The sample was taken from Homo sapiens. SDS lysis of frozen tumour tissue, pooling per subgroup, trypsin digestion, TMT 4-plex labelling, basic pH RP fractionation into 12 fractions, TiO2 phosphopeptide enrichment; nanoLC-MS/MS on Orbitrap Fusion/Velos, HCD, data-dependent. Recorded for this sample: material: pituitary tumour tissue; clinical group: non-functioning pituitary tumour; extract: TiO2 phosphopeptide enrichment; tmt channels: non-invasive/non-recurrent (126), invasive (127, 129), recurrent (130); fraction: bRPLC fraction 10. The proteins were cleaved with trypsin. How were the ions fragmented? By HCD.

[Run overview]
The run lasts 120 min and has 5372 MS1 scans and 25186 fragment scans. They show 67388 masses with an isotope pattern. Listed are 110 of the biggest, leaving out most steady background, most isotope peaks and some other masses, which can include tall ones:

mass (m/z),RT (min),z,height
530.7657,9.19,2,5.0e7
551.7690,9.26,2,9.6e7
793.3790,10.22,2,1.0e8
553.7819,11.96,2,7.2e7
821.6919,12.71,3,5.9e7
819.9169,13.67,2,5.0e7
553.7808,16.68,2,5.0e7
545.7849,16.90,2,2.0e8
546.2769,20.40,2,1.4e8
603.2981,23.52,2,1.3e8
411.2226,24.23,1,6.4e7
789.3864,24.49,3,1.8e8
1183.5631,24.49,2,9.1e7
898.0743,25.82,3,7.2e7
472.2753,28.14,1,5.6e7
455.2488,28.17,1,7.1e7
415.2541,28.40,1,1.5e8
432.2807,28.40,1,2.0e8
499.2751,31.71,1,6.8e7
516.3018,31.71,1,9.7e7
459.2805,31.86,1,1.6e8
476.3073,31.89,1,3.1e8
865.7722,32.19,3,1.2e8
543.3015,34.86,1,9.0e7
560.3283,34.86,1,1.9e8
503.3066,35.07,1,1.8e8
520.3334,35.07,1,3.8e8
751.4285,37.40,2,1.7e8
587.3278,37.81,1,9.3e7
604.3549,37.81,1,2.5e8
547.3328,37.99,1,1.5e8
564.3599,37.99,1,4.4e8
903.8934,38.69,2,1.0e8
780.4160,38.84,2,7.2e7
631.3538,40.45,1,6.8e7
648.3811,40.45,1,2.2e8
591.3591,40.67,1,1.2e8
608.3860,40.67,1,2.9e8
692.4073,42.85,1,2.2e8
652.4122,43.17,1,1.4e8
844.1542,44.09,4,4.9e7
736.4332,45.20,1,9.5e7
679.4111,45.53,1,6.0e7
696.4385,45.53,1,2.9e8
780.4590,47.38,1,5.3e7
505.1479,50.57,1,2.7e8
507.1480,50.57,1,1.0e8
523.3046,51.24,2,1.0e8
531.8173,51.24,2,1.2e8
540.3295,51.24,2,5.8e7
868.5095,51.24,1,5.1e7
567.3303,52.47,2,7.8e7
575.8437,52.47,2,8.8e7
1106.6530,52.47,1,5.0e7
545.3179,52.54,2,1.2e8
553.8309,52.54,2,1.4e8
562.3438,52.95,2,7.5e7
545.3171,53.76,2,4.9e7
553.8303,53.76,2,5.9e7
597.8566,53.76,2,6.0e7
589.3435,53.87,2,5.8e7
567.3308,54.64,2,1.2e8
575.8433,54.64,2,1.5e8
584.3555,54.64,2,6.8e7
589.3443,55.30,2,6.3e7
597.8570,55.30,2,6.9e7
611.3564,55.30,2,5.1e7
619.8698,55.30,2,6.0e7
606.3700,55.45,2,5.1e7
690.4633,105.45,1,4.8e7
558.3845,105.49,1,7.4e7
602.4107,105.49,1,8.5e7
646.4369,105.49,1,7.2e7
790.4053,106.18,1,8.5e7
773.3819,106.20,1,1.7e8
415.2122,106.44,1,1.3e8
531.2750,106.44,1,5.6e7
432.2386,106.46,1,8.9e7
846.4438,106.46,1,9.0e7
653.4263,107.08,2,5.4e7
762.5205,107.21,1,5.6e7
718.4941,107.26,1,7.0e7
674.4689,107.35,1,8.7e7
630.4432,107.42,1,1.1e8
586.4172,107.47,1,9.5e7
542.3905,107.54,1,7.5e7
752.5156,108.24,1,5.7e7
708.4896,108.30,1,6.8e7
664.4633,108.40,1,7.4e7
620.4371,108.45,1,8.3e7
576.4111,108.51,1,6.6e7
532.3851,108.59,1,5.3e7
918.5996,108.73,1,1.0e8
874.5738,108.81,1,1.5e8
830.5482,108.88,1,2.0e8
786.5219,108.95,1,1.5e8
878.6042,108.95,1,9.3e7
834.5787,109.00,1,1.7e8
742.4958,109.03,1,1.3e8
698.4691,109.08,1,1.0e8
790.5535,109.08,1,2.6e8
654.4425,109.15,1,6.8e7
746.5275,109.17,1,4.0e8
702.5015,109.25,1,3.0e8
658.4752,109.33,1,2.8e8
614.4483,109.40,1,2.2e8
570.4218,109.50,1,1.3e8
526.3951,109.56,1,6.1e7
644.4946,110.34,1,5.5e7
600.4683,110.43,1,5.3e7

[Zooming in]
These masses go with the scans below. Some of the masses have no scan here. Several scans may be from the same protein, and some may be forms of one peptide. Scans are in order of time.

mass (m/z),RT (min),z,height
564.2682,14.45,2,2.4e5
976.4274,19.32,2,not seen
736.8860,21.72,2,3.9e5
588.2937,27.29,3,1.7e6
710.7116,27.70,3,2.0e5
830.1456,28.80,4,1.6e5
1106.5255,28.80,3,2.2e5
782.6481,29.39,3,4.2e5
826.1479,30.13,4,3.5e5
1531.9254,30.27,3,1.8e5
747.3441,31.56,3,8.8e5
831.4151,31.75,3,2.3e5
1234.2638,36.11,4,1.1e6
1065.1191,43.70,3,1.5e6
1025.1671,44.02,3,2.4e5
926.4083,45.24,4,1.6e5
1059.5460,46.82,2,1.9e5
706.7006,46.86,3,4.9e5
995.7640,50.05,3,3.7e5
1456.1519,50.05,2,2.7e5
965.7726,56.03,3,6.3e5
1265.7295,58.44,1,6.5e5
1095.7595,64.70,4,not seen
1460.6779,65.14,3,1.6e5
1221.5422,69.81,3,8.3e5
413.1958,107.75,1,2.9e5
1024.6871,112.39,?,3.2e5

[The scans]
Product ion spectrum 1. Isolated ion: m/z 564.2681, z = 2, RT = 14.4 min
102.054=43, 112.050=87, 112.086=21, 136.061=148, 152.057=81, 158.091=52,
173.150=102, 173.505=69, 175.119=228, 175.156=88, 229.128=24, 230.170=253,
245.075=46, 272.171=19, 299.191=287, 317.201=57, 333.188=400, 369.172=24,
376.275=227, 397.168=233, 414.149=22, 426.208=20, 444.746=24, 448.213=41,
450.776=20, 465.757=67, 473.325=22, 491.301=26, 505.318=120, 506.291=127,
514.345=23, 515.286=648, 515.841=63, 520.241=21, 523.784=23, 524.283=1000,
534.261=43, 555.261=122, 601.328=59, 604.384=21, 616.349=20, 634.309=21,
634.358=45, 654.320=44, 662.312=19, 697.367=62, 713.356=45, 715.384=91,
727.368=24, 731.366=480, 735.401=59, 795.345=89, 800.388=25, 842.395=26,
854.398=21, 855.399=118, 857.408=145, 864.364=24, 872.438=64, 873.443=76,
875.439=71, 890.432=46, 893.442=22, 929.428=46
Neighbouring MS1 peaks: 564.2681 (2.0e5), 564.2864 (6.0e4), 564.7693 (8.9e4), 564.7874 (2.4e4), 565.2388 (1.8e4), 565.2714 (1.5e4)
Annotation: 175.119 -> y1, 333.188 -> y3, 448.213 -> y4, 634.309 -> y6, 731.366 -> y7, 397.168 -> b1, 795.345 -> b5, 158.091 -> y1-17, 229.128 -> y2-17, 713.356 -> y7-18, 662.312 -> b4-18, 697.367 -> b5-98, 864.364 -> b6-18, 369.172 -> a1, 555.261 -> p-18^2, 112.086 -> imm(R-17), 230.170 -> cleaved tag
Best candidate: [TMT6plex]-S[Phospho]PSVDSAR, 99%
From: Splicing regulator ARVCF (ARVCF, O00192)

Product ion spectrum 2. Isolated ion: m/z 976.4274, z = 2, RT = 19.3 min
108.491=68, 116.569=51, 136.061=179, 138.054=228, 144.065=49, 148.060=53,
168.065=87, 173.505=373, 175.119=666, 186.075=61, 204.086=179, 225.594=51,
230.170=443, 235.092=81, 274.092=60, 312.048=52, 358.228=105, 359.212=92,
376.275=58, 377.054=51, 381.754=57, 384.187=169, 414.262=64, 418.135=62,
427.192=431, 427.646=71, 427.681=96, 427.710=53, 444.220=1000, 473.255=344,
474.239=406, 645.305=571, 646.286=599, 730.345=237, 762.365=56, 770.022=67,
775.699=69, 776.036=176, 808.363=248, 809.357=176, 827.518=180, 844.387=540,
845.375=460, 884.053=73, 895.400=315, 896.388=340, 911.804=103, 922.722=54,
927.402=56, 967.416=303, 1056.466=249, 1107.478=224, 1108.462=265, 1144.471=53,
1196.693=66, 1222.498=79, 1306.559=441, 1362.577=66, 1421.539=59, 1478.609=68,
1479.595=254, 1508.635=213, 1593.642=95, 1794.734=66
Annotation: 175.119 -> y1, 444.220 -> y4, 730.345 -> y7, 844.387 -> y8, 1056.466 -> y10, 1306.559 -> y12, 1478.609 -> y14, 1593.642 -> y15, 359.212 -> b1, 474.239 -> b2, 646.286 -> b4, 809.357 -> b5, 896.388 -> b6, 1108.462 -> b8, 1222.498 -> b9, 1508.635 -> b12, 427.192 -> y4-17, 1362.577 -> b11-18, 967.416 -> p-18^2, 384.187 -> internal-SAQP, 230.170 -> cleaved tag
Best candidate: [TMT6plex]-Q[Deamidated]DGDYSPDNSAQPGDR, 98%
From: 2-oxoadipate dehydrogenase complex component E1 (DHTKD1, Q96HY7)

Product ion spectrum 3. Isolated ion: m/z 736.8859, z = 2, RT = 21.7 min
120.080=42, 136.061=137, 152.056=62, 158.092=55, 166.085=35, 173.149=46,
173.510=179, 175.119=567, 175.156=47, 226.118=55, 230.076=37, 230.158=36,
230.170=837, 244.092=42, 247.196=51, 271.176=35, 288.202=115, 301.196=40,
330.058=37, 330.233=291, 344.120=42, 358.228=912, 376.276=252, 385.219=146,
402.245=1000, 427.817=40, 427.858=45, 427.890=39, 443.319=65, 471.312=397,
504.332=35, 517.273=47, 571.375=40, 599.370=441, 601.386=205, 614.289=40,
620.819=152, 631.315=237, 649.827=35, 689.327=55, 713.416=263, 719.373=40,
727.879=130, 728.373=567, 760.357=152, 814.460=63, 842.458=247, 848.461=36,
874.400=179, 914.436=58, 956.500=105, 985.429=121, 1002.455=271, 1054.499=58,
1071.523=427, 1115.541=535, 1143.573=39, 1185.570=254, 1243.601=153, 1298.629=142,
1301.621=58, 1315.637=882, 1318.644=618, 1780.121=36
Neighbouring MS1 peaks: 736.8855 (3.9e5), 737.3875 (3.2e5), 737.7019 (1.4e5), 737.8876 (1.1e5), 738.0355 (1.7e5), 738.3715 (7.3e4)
Annotation: 175.119 -> y1, 288.202 -> y2, 402.245 -> y3, 517.273 -> y4, 631.315 -> y5, 760.357 -> y6, 874.400 -> y7, 1002.455 -> y8, 1115.541 -> y9, 358.228 -> b1, 471.312 -> b2, 599.370 -> b3, 713.416 -> b4, 842.458 -> b5, 956.500 -> b6, 1071.523 -> b7, 1185.570 -> b8, 158.092 -> y1-17, 271.176 -> y2-17, 385.219 -> y3-17, 614.289 -> y5-17, 985.429 -> y8-17, 1054.499 -> b7-17, 330.233 -> a1, 443.319 -> a2, 571.375 -> a3, 814.460 -> a5, 727.879 -> p-18^2, 728.373 -> p-17^2, 230.076 -> internal-ND, 244.092 -> internal-NE, 344.120 -> internal-NDN, 230.170 -> cleaved tag
Best candidate: [TMT6plex]-QLQNENDNLR, 99%
From: Centrosomal protein of 85 kDa-like (CEP85L, Q5SZL2)

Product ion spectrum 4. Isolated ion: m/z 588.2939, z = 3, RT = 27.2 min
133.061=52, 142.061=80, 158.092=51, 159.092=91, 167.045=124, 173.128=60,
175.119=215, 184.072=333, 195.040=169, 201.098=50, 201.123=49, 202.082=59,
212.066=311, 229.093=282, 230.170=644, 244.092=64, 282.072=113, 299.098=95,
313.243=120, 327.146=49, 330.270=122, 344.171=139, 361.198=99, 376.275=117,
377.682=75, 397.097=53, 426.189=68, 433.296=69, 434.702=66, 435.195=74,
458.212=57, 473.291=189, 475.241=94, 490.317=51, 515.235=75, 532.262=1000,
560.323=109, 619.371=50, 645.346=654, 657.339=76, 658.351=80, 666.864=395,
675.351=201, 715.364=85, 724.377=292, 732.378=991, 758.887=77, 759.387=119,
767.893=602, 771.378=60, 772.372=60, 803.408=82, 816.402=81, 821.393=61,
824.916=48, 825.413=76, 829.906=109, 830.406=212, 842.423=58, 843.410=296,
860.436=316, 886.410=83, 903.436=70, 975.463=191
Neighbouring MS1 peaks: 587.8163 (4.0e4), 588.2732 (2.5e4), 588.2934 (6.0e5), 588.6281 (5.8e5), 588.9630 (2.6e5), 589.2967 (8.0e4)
Annotation: 175.119 -> y1, 361.198 -> y2, 475.241 -> y3, 532.262 -> y4, 645.346 -> y5, 732.378 -> y6, 860.436 -> y7, 975.463 -> y8, 666.864 -> y9^2, 724.377 -> y10^2, 767.893 -> y11^2, 824.916 -> y12^2, 229.093 -> b2, 903.436 -> b6, 158.092 -> y1-17, 344.171 -> y2-17, 458.212 -> y3-17, 515.235 -> y4-17, 842.423 -> y7-18, 843.410 -> y7-17, 658.351 -> y9-17^2, 758.887 -> y11-18^2, 759.387 -> y11-17^2, 816.402 -> y12-17^2, 212.066 -> b2-17, 299.098 -> b3-17, 771.378 -> b5-17, 886.410 -> b6-17, 201.098 -> a2, 173.128 -> internal-SL-28, 184.072 -> internal-NS-18, 201.123 -> internal-SL, 202.082 -> internal-NS, 244.092 -> internal-DQ, 473.291 -> internal-DK[TMT6plex], 560.323 -> internal-SDK[TMT6plex], 675.351 -> internal-SDK[TMT6plex]D, 159.092 -> imm(W), 230.170 -> cleaved tag, 825.413 -> y12^2 isotope
Best candidate: NNSDK[TMT6plex]DQSLGNWR, 99%
From: Lamin-B2 (LMNB2, Q03252)

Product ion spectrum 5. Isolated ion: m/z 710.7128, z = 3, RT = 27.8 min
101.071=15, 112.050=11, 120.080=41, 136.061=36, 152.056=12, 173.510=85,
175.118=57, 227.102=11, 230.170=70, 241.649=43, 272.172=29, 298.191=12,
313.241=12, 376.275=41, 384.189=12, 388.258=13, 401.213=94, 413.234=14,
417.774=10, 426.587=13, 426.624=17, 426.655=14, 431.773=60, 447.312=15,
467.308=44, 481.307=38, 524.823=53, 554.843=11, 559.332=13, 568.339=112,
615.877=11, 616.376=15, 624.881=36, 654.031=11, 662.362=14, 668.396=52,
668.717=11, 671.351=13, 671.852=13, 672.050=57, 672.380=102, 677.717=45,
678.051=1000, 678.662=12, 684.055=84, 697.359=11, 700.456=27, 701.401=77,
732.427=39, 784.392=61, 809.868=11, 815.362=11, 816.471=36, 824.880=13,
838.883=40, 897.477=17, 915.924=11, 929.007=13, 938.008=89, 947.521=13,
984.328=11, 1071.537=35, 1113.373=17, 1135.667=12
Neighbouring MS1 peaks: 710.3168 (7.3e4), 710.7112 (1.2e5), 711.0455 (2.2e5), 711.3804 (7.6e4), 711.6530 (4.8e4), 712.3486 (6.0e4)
Annotation: 175.118 -> y1, 401.213 -> y3, 388.258 -> b3^2, 431.773 -> b4^2, 481.307 -> b5^2, 524.823 -> b6^2, 1135.667 -> b7, 568.339 -> b7^2, 624.881 -> b8^2, 668.396 -> b9^2, 732.427 -> b10^2, 384.189 -> y3-17, 697.359 -> y6-98, 784.392 -> y7-98, 897.477 -> y8-98, 1071.537 -> y10-98, 559.332 -> b7-18^2, 615.877 -> b8-18^2, 816.471 -> b12-98^2, 678.051 -> p-98^3, 227.102 -> internal-PE, 101.071 -> imm(Q), 230.170 -> cleaved tag, 616.376 -> b8-18^2 isotope
Best candidate: [TMT6plex]-K[TMT6plex]TSSVSSISQVS[Phospho]PER, 99%
From: Phosphatidylinositol 4-kinase alpha (PI4KA, P42356)

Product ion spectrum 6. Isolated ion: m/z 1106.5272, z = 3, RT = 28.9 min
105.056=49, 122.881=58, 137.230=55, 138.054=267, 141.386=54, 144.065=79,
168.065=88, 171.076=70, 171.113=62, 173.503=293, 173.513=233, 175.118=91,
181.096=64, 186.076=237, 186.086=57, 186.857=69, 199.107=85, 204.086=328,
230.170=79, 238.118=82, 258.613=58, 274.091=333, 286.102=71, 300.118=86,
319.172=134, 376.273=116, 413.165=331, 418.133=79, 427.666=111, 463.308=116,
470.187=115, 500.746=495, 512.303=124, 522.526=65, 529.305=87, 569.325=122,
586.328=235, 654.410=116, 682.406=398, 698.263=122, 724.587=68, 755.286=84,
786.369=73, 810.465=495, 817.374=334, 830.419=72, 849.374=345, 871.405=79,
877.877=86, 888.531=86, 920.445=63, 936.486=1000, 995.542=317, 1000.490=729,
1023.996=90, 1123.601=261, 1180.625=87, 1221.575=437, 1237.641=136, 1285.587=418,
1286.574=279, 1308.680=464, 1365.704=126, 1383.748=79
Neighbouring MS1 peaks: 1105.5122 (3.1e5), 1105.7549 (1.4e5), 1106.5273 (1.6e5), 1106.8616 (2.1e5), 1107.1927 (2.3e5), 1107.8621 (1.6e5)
Annotation: 175.118 -> y1, 319.172 -> y3, 529.305 -> y5, 586.328 -> y6, 512.303 -> b3, 569.325 -> b4, 682.406 -> b5, 810.465 -> b6, 995.542 -> b8, 1123.601 -> b9, 1180.625 -> b10, 1237.641 -> b11, 1308.680 -> b12, 1365.704 -> b13, 654.410 -> a5, 186.086 -> internal-GGA, 230.170 -> cleaved tag
Best candidate: [TMT6plex]-GPQGLQGQQGGAGPT[Phospho]GPPGEPGDPGPMGPIGSR, 90%
From: Collagen alpha-2(V) chain (COL5A2, P05997)

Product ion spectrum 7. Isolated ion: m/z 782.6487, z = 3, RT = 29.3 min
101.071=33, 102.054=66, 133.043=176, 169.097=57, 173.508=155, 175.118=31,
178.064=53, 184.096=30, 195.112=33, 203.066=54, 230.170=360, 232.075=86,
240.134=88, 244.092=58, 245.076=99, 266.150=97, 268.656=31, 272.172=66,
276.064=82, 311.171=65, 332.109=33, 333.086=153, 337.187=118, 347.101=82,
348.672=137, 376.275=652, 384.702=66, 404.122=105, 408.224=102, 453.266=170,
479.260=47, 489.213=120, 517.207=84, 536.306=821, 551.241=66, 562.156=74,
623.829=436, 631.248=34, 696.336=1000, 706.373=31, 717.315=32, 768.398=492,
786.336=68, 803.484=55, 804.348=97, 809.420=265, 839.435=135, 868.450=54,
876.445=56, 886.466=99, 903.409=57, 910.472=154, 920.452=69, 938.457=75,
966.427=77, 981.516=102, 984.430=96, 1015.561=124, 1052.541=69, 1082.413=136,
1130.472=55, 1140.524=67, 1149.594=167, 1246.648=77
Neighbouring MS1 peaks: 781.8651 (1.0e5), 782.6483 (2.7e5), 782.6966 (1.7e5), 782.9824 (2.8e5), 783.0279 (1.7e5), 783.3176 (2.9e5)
Annotation: 376.275 -> y1, 536.306 -> y2, 268.656 -> y2^2, 696.336 -> y3, 348.672 -> y3^2, 809.420 -> y4, 938.457 -> y5, 1140.524 -> y7, 232.075 -> b2, 347.101 -> b3, 404.122 -> b4, 517.207 -> b5, 631.248 -> b6, 920.452 -> y5-18, 489.213 -> a5, 203.066 -> internal-SD, 244.092 -> internal-DQ, 245.076 -> internal-DE, 276.064 -> internal-C[Carbamidomethyl]D, 332.109 -> internal-SDE, 333.086 -> internal-C[Carbamidomethyl]DG, 101.071 -> imm(Q), 102.054 -> imm(E), 133.043 -> imm(C(cam)), 230.170 -> cleaved tag
Best candidate: AC[Carbamidomethyl]DGINDC[Carbamidomethyl]GDQSDELC[Carbamidomethyl]C[Carbamidomethyl]K[TMT6plex], 99%
From: Complement factor I (CFI, P05156)

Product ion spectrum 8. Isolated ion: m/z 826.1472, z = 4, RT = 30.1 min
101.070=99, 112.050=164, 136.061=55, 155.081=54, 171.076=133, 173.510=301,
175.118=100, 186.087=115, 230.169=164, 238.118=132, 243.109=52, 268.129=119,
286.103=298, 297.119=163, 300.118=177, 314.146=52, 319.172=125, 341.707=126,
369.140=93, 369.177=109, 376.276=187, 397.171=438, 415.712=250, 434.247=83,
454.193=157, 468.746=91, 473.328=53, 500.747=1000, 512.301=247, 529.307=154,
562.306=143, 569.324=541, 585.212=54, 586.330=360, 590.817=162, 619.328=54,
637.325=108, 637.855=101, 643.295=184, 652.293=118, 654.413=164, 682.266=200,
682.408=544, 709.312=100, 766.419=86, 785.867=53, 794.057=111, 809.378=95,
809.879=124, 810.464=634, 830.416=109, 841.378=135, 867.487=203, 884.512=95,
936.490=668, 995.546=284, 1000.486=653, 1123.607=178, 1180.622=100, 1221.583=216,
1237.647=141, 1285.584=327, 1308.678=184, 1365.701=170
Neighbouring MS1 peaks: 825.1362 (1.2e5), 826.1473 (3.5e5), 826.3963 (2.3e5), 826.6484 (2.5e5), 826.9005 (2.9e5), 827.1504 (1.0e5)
Against scan 6, the neutral mass is about 16.00 Da lighter. Shared peaks include scan 6's b10, b11, b12, b13, y1, y3, y5 and y6.
Annotation: 175.118 -> y1, 319.172 -> y3, 529.307 -> y5, 586.330 -> y6, 830.416 -> y8, 415.712 -> y8^2, 1000.486 -> y10, 500.747 -> y10^2, 1285.584 -> y13, 643.295 -> y13^2, 841.378 -> y17^2, 512.301 -> b3, 569.324 -> b4, 682.408 -> b5, 810.464 -> b6, 867.487 -> b7, 995.546 -> b8, 1123.607 -> b9, 1180.622 -> b10, 1237.647 -> b11, 1308.678 -> b12, 1365.701 -> b13, 766.419 -> y8-64, 936.490 -> y10-64, 468.746 -> y10-64^2, 1221.583 -> y13-64, 809.378 -> y17-64^2, 654.413 -> a5, 155.081 -> internal-GP, 171.076 -> internal-P[Oxidation]G, 186.087 -> internal-QG, 243.109 -> internal-QGG, 268.129 -> internal-GPP[Oxidation], 286.103 -> internal-P[Oxidation]GD, 300.118 -> internal-P[Oxidation]GE, 314.146 -> internal-QGQ, 369.177 -> internal-TGPP[Oxidation], 397.171 -> internal-PP[Oxidation]GE, 585.212 -> internal-P[Oxidation]GEP[Oxidation]GD, 101.070 -> imm(Q), 230.169 -> cleaved tag, 809.879 -> y17-64^2 isotope
Best candidate: [TMT6plex]-GPQGLQGQQGGAGPTGPP[Oxidation]GEP[Oxidation]GDP[Oxidation]GPM[Oxidation]GPIGSR, 50%; [TMT6plex]-GPQGLQGQQGGAGPTGPP[Oxidation]GEP[Oxidation]GDP[Oxidation]GP[Oxidation]MGPIGSR, 15%; anything else, 35%
The fragments leave the site open.
From: Collagen alpha-2(V) chain (COL5A2, P05997), if the peptide is right

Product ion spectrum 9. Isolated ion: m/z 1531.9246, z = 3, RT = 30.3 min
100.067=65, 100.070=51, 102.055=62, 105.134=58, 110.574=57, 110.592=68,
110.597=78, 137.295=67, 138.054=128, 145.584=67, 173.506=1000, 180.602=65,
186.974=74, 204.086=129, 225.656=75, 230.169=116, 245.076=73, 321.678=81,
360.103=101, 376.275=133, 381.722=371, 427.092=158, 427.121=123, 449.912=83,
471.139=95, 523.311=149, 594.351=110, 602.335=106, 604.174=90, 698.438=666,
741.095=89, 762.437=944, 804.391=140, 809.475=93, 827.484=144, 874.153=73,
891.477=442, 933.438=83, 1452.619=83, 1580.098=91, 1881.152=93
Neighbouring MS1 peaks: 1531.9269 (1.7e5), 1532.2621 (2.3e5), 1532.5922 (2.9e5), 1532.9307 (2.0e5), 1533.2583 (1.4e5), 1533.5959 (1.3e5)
Annotation: 376.275 -> y1, 523.311 -> y2, 594.351 -> y3, 762.437 -> y5, 381.722 -> y5^2, 891.477 -> y6, 602.335 -> b3, 804.391 -> b5, 933.438 -> b6, 698.438 -> y5-64, 827.484 -> y6-64, 360.103 -> internal-EDD, 102.055 -> imm(E), 230.169 -> cleaved tag
Best candidate: K[TMT6plex]EDSDEEEDDDSEEDEEDDEDEDEDEDEIEPAAM[Oxidation]K[TMT6plex], 35%; [TMT6plex]-KEDSDEEEDDDSEEDEEDDEDEDEDEDEIEPAAM[Oxidation]K[TMT6plex], 25%; anything else, 40%
The fragments leave the site open.
From: Nucleolin (NCL, P19338), if the peptide is right

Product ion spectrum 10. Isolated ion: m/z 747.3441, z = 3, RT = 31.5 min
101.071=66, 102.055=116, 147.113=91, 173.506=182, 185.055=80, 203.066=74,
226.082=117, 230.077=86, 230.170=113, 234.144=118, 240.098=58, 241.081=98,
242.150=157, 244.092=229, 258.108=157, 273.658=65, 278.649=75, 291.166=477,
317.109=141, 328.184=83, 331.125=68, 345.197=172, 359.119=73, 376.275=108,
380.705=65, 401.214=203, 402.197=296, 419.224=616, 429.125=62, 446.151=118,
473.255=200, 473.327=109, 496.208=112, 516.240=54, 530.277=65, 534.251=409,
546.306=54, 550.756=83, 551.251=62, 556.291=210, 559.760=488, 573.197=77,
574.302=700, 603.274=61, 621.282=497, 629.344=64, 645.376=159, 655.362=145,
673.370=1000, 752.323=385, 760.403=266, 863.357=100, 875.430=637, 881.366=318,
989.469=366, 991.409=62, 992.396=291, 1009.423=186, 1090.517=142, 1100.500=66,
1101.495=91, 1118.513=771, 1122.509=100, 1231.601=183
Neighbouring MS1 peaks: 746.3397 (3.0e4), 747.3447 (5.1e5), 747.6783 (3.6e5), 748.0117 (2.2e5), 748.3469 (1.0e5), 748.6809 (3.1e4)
Annotation: no assignments
Best candidate: no confident match

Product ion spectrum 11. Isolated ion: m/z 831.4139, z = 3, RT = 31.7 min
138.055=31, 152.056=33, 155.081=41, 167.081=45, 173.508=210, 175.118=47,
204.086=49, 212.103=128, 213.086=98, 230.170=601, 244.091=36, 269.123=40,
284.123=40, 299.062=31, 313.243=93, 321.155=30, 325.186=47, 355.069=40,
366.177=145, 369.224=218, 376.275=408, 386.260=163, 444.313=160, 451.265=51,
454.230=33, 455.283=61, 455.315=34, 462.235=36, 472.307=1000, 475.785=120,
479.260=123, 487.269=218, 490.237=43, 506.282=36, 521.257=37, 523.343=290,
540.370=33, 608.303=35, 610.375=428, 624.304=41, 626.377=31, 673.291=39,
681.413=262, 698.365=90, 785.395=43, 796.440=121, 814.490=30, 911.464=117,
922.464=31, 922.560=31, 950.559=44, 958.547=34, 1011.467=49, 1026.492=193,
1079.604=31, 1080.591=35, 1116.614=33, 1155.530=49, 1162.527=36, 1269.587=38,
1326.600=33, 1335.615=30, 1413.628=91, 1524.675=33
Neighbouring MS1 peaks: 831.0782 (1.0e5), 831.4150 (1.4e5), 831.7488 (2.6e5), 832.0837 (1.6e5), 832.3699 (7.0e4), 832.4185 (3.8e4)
Annotation: 376.275 -> y1, 523.343 -> y2, 610.375 -> y3, 681.413 -> y4, 796.440 -> y5, 911.464 -> y6, 1026.492 -> y7, 1155.530 -> y8, 1269.587 -> y9, 1326.600 -> y10, 1413.628 -> y11, 472.307 -> b2, 626.377 -> b4, 950.559 -> b7, 475.785 -> b7^2, 1079.604 -> b8, 1524.675 -> y12-18, 455.283 -> b2-17, 444.313 -> a2, 922.560 -> a7, 155.081 -> internal-PG, 212.103 -> internal-PN, 244.091 -> internal-NE, 269.123 -> internal-GPN, 325.186 -> internal-PNI, 366.177 -> internal-PGPN, 454.230 -> internal-PNIE, 455.315 -> internal-K[TMT6plex]P, 479.260 -> internal-PGPNI, 608.303 -> internal-PGPNIE, 230.170 -> cleaved tag
Best candidate: NK[TMT6plex]PGPNIESGNEDDDASFK[TMT6plex], 99%
From: Eukaryotic translation initiation factor 5B (EIF5B, O60841)

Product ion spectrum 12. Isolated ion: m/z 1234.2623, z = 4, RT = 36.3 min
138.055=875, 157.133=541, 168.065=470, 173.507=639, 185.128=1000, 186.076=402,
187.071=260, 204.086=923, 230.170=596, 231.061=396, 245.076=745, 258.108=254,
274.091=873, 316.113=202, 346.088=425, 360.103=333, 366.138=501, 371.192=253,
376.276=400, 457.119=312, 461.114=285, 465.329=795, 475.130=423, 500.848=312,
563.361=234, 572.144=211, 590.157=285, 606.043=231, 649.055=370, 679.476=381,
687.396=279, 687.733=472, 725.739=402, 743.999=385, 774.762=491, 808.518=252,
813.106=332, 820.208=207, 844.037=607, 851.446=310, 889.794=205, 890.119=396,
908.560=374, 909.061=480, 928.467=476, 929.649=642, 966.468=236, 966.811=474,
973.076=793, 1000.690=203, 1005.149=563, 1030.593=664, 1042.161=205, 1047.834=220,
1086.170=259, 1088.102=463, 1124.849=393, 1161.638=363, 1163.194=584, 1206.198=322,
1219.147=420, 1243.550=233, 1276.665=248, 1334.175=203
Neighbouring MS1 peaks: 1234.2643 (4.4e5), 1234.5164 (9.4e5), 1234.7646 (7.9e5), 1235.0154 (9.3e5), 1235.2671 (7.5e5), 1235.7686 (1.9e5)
Annotation: 376.276 -> y1, 929.649 -> y4, 465.329 -> y4^2, 1000.690 -> y5, 500.848 -> y5^2, 679.476 -> y6^2, 743.999 -> y7^2, 808.518 -> y8^2, 844.037 -> y9^2, 908.560 -> y10^2, 606.043 -> y10^3, 973.076 -> y11^2, 649.055 -> y11^3, 1030.593 -> y12^2, 687.396 -> y12^3, 1088.102 -> y13^2, 725.739 -> y13^3, 1161.638 -> y14^2, 774.762 -> y14^3, 1219.147 -> y15^2, 813.106 -> y15^3, 1276.665 -> y16^2, 851.446 -> y16^3, 1334.175 -> y17^2, 889.794 -> y17^3, 966.468 -> y19^3, 1047.834 -> y21^3, 1086.170 -> y22^3, 185.128 -> b2, 371.192 -> b4, 157.133 -> a2, 187.071 -> internal-AD, 231.061 -> internal-DD, 245.076 -> internal-DE, 258.108 -> internal-AAD, 316.113 -> internal-ADE, 346.088 -> internal-DDD, 360.103 -> internal-DED, 461.114 -> internal-DDDD, 475.130 -> internal-DEDD, 230.170 -> cleaved tag, 687.733 -> y12^3 isotope, 909.061 -> y10^2 isotope
Best candidate: LAADEDDDDDDEEDDDEDDDDDDFDDEEAEEK[TMT6plex]APVK[TMT6plex]K[TMT6plex], 99%
From: Nucleophosmin (NPM1, P06748)

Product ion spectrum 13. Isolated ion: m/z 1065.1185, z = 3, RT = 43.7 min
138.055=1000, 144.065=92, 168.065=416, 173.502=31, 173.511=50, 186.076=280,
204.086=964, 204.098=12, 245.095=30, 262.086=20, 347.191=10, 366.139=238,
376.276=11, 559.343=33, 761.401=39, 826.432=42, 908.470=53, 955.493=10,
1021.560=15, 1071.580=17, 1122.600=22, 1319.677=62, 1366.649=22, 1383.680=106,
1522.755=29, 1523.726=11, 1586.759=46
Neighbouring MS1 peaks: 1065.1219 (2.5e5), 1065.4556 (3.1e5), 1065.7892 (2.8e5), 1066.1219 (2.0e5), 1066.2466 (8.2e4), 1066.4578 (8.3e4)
Annotation: no assignments
Best candidate: none found

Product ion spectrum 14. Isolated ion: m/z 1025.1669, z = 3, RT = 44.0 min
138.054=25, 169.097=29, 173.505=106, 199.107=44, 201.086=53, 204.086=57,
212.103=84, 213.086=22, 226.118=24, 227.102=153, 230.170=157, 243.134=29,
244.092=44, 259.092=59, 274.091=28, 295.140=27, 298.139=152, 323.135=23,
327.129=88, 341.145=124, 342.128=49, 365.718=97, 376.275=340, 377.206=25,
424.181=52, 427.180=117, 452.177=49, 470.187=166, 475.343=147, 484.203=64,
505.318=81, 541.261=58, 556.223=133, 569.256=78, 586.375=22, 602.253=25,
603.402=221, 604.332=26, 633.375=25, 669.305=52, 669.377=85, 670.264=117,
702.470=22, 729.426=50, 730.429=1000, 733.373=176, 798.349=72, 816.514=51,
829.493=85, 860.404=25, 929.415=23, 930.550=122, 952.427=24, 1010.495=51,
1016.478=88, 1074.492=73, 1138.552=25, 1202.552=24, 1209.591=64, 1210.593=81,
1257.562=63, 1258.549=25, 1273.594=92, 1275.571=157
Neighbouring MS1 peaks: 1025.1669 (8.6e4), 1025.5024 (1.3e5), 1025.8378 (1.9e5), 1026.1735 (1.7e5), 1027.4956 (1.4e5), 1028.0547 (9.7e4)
Annotation: 376.275 -> y1, 505.318 -> y2, 633.375 -> y3, 730.429 -> y4, 365.718 -> y4^2, 829.493 -> y5, 930.550 -> y6, 860.404 -> b9, 1275.571 -> b13, 1257.562 -> b13-18, 1258.549 -> b13-17, 298.139 -> internal-PEA, 427.180 -> internal-PEAE, 556.223 -> internal-PEAEE, 669.305 -> internal-PEAEEL, 230.170 -> cleaved tag
Best candidate: IGTETTEGAESAQPEAEELEATVPQEK[TMT6plex], 90%
From: Amphiphysin (AMPH, P49418)

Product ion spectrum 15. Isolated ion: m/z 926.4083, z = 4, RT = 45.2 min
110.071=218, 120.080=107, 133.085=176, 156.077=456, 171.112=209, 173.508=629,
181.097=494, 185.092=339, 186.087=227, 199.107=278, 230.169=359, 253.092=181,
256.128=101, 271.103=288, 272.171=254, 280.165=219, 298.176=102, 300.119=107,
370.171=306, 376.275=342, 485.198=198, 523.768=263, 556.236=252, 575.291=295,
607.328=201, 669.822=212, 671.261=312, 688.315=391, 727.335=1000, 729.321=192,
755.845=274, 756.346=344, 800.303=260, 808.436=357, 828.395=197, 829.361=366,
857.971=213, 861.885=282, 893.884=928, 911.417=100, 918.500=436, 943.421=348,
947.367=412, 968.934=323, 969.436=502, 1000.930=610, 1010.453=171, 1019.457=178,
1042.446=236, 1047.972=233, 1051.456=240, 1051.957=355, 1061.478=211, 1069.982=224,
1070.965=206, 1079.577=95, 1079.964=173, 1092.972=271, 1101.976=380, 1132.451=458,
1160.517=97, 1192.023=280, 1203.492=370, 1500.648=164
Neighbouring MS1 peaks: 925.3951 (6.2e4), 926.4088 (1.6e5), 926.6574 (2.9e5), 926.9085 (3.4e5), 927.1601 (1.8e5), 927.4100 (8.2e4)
Annotation: 156.077 -> y1, 271.103 -> y2, 370.171 -> y3, 485.198 -> y4, 556.236 -> y5, 671.261 -> y6, 800.303 -> y7, 947.367 -> y8, 1132.451 -> y10, 1203.492 -> y11, 1500.648 -> y14, 575.291 -> b3, 523.768 -> b7^2, 669.822 -> b9^2, 727.335 -> b10^2, 755.845 -> b11^2, 829.361 -> b12^2, 893.884 -> b13^2, 943.421 -> b14^2, 1000.930 -> b15^2, 1051.456 -> b16^2, 1101.976 -> b17^2, 253.092 -> y2-18, 1042.446 -> b16-18^2, 1092.972 -> b17-18^2, 1192.023 -> b19-18^2, 171.112 -> internal-VA, 181.097 -> internal-TP-18, 186.087 -> internal-GQ, 199.107 -> internal-TP, 280.165 -> internal-PTV-18, 298.176 -> internal-PTV, 110.071 -> imm(H), 120.080 -> imm(F), 230.169 -> cleaved tag, 756.346 -> b11^2 isotope, 1051.957 -> b16^2 isotope
Best candidate: [TMT6plex]-TEDSIRDYEDGM[Oxidation]EVDTTPTVAGQFEDADVDH, 99%
From: Methylosome subunit pICln (CLNS1A, P54105)

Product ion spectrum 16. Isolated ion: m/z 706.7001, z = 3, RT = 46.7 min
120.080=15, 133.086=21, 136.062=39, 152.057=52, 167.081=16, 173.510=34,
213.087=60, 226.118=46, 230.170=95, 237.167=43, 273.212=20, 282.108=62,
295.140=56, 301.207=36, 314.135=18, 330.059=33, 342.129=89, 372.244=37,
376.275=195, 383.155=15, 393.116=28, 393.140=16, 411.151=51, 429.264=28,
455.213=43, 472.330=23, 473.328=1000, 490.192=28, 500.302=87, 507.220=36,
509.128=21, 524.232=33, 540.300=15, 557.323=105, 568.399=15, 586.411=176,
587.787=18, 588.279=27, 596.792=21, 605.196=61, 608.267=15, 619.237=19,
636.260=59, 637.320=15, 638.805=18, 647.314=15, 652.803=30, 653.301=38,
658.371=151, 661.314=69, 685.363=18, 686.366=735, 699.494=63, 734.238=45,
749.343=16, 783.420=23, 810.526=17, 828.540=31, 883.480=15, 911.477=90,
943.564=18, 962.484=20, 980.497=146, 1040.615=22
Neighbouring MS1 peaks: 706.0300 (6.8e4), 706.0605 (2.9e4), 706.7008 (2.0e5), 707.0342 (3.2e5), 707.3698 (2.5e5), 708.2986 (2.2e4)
Annotation: 376.275 -> y1, 473.328 -> y2, 237.167 -> y2^2, 586.411 -> y3, 699.494 -> y4, 828.540 -> y5, 943.564 -> y6, 1040.615 -> y7, 301.207 -> b1, 372.244 -> b2, 429.264 -> b3, 500.302 -> b4, 557.323 -> b5, 686.366 -> b6, 783.420 -> b7, 911.477 -> b8, 568.399 -> y3-18, 810.526 -> y5-18, 980.497 -> b9-98, 273.212 -> a1, 658.371 -> a6, 883.480 -> a8, 213.087 -> internal-PD, 226.118 -> internal-PQ, 342.129 -> internal-PDE, 393.116 -> internal-PQS[Phospho], 455.213 -> internal-PDEL, 509.128 -> internal-S[Phospho]PDE, 605.196 -> internal-PQS[Phospho]PD, 734.238 -> internal-PQS[Phospho]PDE, 230.170 -> cleaved tag
Best candidate: [TMT6plex]-AAGAGEPQS[Phospho]PDELLPK[TMT6plex], 99%
From: Mitochondrial import receptor subunit TOM22 homolog (TOMM22, Q9NS69)

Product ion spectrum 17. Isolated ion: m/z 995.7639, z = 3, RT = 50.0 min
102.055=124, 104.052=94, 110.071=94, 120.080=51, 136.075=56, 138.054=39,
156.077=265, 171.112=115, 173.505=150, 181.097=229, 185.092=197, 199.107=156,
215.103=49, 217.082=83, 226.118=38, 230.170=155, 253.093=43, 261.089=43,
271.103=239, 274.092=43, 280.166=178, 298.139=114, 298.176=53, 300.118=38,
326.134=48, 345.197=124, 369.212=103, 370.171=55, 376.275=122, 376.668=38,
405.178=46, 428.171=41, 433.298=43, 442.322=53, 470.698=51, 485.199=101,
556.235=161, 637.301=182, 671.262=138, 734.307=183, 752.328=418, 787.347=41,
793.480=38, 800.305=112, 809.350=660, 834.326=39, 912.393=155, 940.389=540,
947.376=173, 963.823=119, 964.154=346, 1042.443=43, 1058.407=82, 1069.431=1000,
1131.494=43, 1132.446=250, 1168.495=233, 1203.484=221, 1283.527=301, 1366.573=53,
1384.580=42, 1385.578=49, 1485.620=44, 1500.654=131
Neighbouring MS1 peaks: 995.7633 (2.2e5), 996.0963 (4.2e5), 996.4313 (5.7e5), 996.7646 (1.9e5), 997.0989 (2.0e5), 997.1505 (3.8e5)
Against scan 15, this peptide measures about 717.33 Da lighter. Shared peaks include scan 15's y4, y5, y6, y7, y8, y10, y11 and y14.
Annotation: 156.077 -> y1, 271.103 -> y2, 370.171 -> y3, 485.199 -> y4, 556.235 -> y5, 671.262 -> y6, 800.305 -> y7, 947.376 -> y8, 1132.446 -> y10, 1203.484 -> y11, 1500.654 -> y14, 345.197 -> b1, 637.301 -> b3, 752.328 -> b4, 809.350 -> b5, 940.389 -> b6, 1069.431 -> b7, 1168.495 -> b8, 1283.527 -> b9, 1384.580 -> b10, 1485.620 -> b11, 253.093 -> y2-18, 1058.407 -> y9-17, 1366.573 -> b10-18, 912.393 -> a6, 171.112 -> internal-VA, 181.097 -> internal-TP-18, 199.107 -> internal-TP, 215.103 -> internal-VD, 217.082 -> internal-DT, 261.089 -> internal-ME, 280.166 -> internal-PTV-18, 298.176 -> internal-PTV, 369.212 -> internal-PTVA, 405.178 -> internal-QFE, 102.055 -> imm(E), 104.052 -> imm(M), 110.071 -> imm(H), 120.080 -> imm(F), 136.075 -> imm(Y), 230.170 -> cleaved tag, 1385.578 -> b10 isotope
Best candidate: [TMT6plex]-DYEDGMEVDTTPTVAGQFEDADVDH, 99%
From: Methylosome subunit pICln (CLNS1A, P54105)

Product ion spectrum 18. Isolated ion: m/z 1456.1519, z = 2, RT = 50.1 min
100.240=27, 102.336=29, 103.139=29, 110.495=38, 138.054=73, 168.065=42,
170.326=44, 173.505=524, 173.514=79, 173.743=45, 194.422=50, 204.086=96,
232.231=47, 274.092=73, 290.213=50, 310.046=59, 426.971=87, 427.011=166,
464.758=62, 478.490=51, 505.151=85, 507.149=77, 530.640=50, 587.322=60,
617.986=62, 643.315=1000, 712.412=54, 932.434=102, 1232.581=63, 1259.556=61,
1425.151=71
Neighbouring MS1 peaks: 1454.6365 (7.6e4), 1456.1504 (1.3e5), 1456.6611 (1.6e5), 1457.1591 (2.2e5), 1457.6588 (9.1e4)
Annotation: 643.315 -> y5, 1232.581 -> y10, 587.322 -> b3, 932.434 -> b6, 1259.556 -> b9-64
Best candidate: [TMT6plex]-EVEETDEM[Oxidation]DQVELVDFDPNQER, 60%; anything else, 40%
From: DnaJ homolog subfamily A member 1 (DNAJA1, P31689), if the peptide is right

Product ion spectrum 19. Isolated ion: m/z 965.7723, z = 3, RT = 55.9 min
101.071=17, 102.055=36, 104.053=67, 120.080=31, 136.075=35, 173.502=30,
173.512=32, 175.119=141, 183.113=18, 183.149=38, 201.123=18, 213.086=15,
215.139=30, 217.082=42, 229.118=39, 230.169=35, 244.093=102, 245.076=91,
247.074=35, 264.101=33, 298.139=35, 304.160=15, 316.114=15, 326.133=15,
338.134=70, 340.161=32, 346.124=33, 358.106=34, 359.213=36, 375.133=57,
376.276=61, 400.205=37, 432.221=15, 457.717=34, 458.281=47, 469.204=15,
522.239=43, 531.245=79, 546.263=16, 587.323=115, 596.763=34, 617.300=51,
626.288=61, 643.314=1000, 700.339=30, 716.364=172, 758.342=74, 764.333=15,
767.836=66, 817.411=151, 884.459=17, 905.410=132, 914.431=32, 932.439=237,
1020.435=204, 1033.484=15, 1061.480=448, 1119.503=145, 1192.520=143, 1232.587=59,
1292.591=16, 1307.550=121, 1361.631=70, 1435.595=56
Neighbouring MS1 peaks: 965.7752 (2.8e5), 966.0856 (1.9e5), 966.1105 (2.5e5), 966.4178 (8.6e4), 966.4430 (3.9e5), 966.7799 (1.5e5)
Annotation: 175.119 -> y1, 304.160 -> y2, 432.221 -> y3, 546.263 -> y4, 643.314 -> y5, 758.342 -> y6, 905.410 -> y7, 1020.435 -> y8, 1119.503 -> y9, 1232.587 -> y10, 1361.631 -> y11, 359.213 -> b1, 458.281 -> b2, 587.323 -> b3, 716.364 -> b4, 817.411 -> b5, 932.439 -> b6, 1061.480 -> b7, 1192.520 -> b8, 1307.550 -> b9, 1435.595 -> b10, 626.288 -> y5-17, 914.431 -> b6-18, 1033.484 -> a7, 201.123 -> internal-VE-28, 213.086 -> internal-DP, 217.082 -> internal-TD, 229.118 -> internal-VE, 244.093 -> internal-DQ, 245.076 -> internal-DE, 247.074 -> internal-MD, 340.161 -> internal-PNQ, 346.124 -> internal-ETD, 375.133 -> internal-MDQ, 469.204 -> internal-PNQE, 101.071 -> imm(Q), 102.055 -> imm(E), 104.053 -> imm(M), 120.080 -> imm(F), 230.169 -> cleaved tag
Best candidate: [TMT6plex]-EVEETDEMDQVELVDFDPNQER, 99%
From: DnaJ homolog subfamily A member 1 (DNAJA1, P31689)

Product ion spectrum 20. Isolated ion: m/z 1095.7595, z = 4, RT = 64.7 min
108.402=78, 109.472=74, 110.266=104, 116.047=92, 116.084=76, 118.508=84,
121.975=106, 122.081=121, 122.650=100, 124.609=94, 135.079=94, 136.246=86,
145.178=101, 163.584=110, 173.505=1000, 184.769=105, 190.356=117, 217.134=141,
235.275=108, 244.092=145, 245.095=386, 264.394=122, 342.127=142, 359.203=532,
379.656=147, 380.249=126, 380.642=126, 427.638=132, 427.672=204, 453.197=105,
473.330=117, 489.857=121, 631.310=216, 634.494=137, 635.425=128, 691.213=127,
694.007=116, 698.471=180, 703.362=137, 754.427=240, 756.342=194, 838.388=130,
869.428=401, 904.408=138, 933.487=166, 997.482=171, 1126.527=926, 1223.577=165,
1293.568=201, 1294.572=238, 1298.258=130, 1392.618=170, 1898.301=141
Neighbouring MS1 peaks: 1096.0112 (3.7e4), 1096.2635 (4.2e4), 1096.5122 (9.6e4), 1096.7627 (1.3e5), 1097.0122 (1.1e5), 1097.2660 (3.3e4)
Annotation: 359.203 -> y3, 631.310 -> y6, 904.408 -> y9, 1293.568 -> y13, 1392.618 -> y14, 756.342 -> b4, 869.428 -> b5, 997.482 -> b6, 1126.527 -> b7, 1223.577 -> b8, 933.487 -> b6-64, 244.092 -> internal-GEG, 1294.572 -> y13 isotope
Best candidate: [TMT6plex]-M[Oxidation]YTDIQEPM[Oxidation]LSAAQEQFGGNPFASLVSNTSSGEGSQPSR, 90%
From: Ubiquilin-1 (UBQLN1, Q9UMX0)

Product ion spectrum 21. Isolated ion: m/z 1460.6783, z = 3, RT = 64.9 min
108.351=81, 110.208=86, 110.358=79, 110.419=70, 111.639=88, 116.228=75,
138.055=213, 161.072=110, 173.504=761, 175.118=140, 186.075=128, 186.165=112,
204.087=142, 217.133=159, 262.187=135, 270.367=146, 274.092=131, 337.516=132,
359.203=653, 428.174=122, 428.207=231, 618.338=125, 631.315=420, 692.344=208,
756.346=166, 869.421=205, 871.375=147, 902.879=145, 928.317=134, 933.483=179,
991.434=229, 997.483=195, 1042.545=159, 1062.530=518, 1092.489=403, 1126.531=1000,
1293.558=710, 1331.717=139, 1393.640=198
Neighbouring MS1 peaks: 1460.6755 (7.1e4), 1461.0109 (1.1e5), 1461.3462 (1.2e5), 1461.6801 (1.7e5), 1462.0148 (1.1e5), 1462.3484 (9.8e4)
Same neutral mass as scan 20, in a different charge state and at about the same time. Shared peaks include that scan's b4, b5, b6, b7, y3, y6 and y13.
Annotation: 175.118 -> y1, 359.203 -> y3, 631.315 -> y6, 991.434 -> y10, 1092.489 -> y11, 1293.558 -> y13, 756.346 -> b4, 869.421 -> b5, 997.483 -> b6, 1126.531 -> b7, 692.344 -> b4-64, 933.483 -> b6-64, 1062.530 -> b7-64
Best candidate: [TMT6plex]-M[Oxidation]YTDIQEPM[Oxidation]LSAAQEQFGGNPFASLVSNTSSGEGSQPSR, 90%
From: Ubiquilin-1 (UBQLN1, Q9UMX0)

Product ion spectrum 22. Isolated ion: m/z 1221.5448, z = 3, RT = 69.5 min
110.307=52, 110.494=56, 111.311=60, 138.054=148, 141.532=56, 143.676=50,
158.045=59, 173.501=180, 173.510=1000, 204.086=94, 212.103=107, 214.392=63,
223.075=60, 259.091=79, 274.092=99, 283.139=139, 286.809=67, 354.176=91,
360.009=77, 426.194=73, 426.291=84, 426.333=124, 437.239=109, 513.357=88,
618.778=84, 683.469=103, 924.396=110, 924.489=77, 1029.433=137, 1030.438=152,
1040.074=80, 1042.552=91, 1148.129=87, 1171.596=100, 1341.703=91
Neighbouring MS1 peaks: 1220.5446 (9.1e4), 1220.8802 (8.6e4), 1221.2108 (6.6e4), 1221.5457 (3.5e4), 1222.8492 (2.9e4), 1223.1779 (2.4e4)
Annotation: no assignments
Best candidate: unknown

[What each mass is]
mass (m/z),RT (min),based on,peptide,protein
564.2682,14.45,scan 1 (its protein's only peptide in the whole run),[TMT6plex]-S[Phospho]PSVDSAR,ARVCF (rests on one peptide)
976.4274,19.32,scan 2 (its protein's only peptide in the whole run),[TMT6plex]-Q[Deamidated]DGDYSPDNSAQPGDR,DHTKD1 (rests on one peptide)
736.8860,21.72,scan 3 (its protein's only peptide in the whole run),[TMT6plex]-QLQNENDNLR,CEP85L (rests on one peptide)
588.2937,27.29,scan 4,NNSDK[TMT6plex]DQSLGNWR,LMNB2
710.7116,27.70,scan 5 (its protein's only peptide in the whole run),[TMT6plex]-K[TMT6plex]TSSVSSISQVS[Phospho]PER,PI4KA (rests on one peptide)
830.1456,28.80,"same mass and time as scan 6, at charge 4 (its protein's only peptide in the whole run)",[TMT6plex]-GPQGLQGQQGGAGPT[Phospho]GPPGEPGDPGPMGPIGSR,COL5A2 (rests on one peptide)
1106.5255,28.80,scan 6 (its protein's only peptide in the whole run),[TMT6plex]-GPQGLQGQQGGAGPT[Phospho]GPPGEPGDPGPMGPIGSR,COL5A2 (rests on one peptide)
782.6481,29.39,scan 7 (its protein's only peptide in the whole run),AC[Carbamidomethyl]DGINDC[Carbamidomethyl]GDQSDELC[Carbamidomethyl]C[Carbamidomethyl]K[TMT6plex],CFI (rests on one peptide)
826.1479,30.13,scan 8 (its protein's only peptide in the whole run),[TMT6plex]-GPQGLQGQQGGAGPTGPP[Oxidation]GEP[Oxidation]GDP[Oxidation]GPM[Oxidation]GPIGSR (uncertain),"COL5A2, if the peptide is right (rests on one peptide)"
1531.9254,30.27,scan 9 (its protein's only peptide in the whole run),K[TMT6plex]EDSDEEEDDDSEEDEEDDEDEDEDEDEIEPAAM[Oxidation]K[TMT6plex] (only a guess),"NCL, if the peptide is right (rests on one peptide)"
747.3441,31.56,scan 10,unknown,-
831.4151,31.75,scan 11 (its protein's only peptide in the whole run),NK[TMT6plex]PGPNIESGNEDDDASFK[TMT6plex],EIF5B (rests on one peptide)
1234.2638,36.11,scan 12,LAADEDDDDDDEEDDDEDDDDDDFDDEEAEEK[TMT6plex]APVK[TMT6plex]K[TMT6plex],NPM1
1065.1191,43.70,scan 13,unknown,-
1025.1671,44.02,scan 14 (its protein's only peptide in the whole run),IGTETTEGAESAQPEAEELEATVPQEK[TMT6plex],AMPH (rests on one peptide)
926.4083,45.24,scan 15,[TMT6plex]-TEDSIRDYEDGM[Oxidation]EVDTTPTVAGQFEDADVDH,CLNS1A
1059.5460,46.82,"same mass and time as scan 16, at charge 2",[TMT6plex]-AAGAGEPQS[Phospho]PDELLPK[TMT6plex],TOMM22
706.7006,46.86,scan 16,[TMT6plex]-AAGAGEPQS[Phospho]PDELLPK[TMT6plex],TOMM22
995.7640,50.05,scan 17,[TMT6plex]-DYEDGMEVDTTPTVAGQFEDADVDH,CLNS1A
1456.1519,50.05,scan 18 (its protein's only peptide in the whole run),[TMT6plex]-EVEETDEM[Oxidation]DQVELVDFDPNQER (uncertain),"DNAJA1, if the peptide is right (rests on one peptide)"
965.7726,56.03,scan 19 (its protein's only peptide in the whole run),[TMT6plex]-EVEETDEMDQVELVDFDPNQER,DNAJA1 (rests on one peptide)
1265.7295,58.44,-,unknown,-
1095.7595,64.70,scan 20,[TMT6plex]-M[Oxidation]YTDIQEPM[Oxidation]LSAAQEQFGGNPFASLVSNTSSGEGSQPSR,UBQLN1
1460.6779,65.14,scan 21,[TMT6plex]-M[Oxidation]YTDIQEPM[Oxidation]LSAAQEQFGGNPFASLVSNTSSGEGSQPSR,UBQLN1
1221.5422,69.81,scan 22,unknown,-
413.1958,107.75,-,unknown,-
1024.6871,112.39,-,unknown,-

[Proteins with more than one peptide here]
- Scans 15 and 17: 2 peptides of Methylosome subunit pICln (CLNS1A, P54105). These scans cover residues 207-237 of its 237 residues.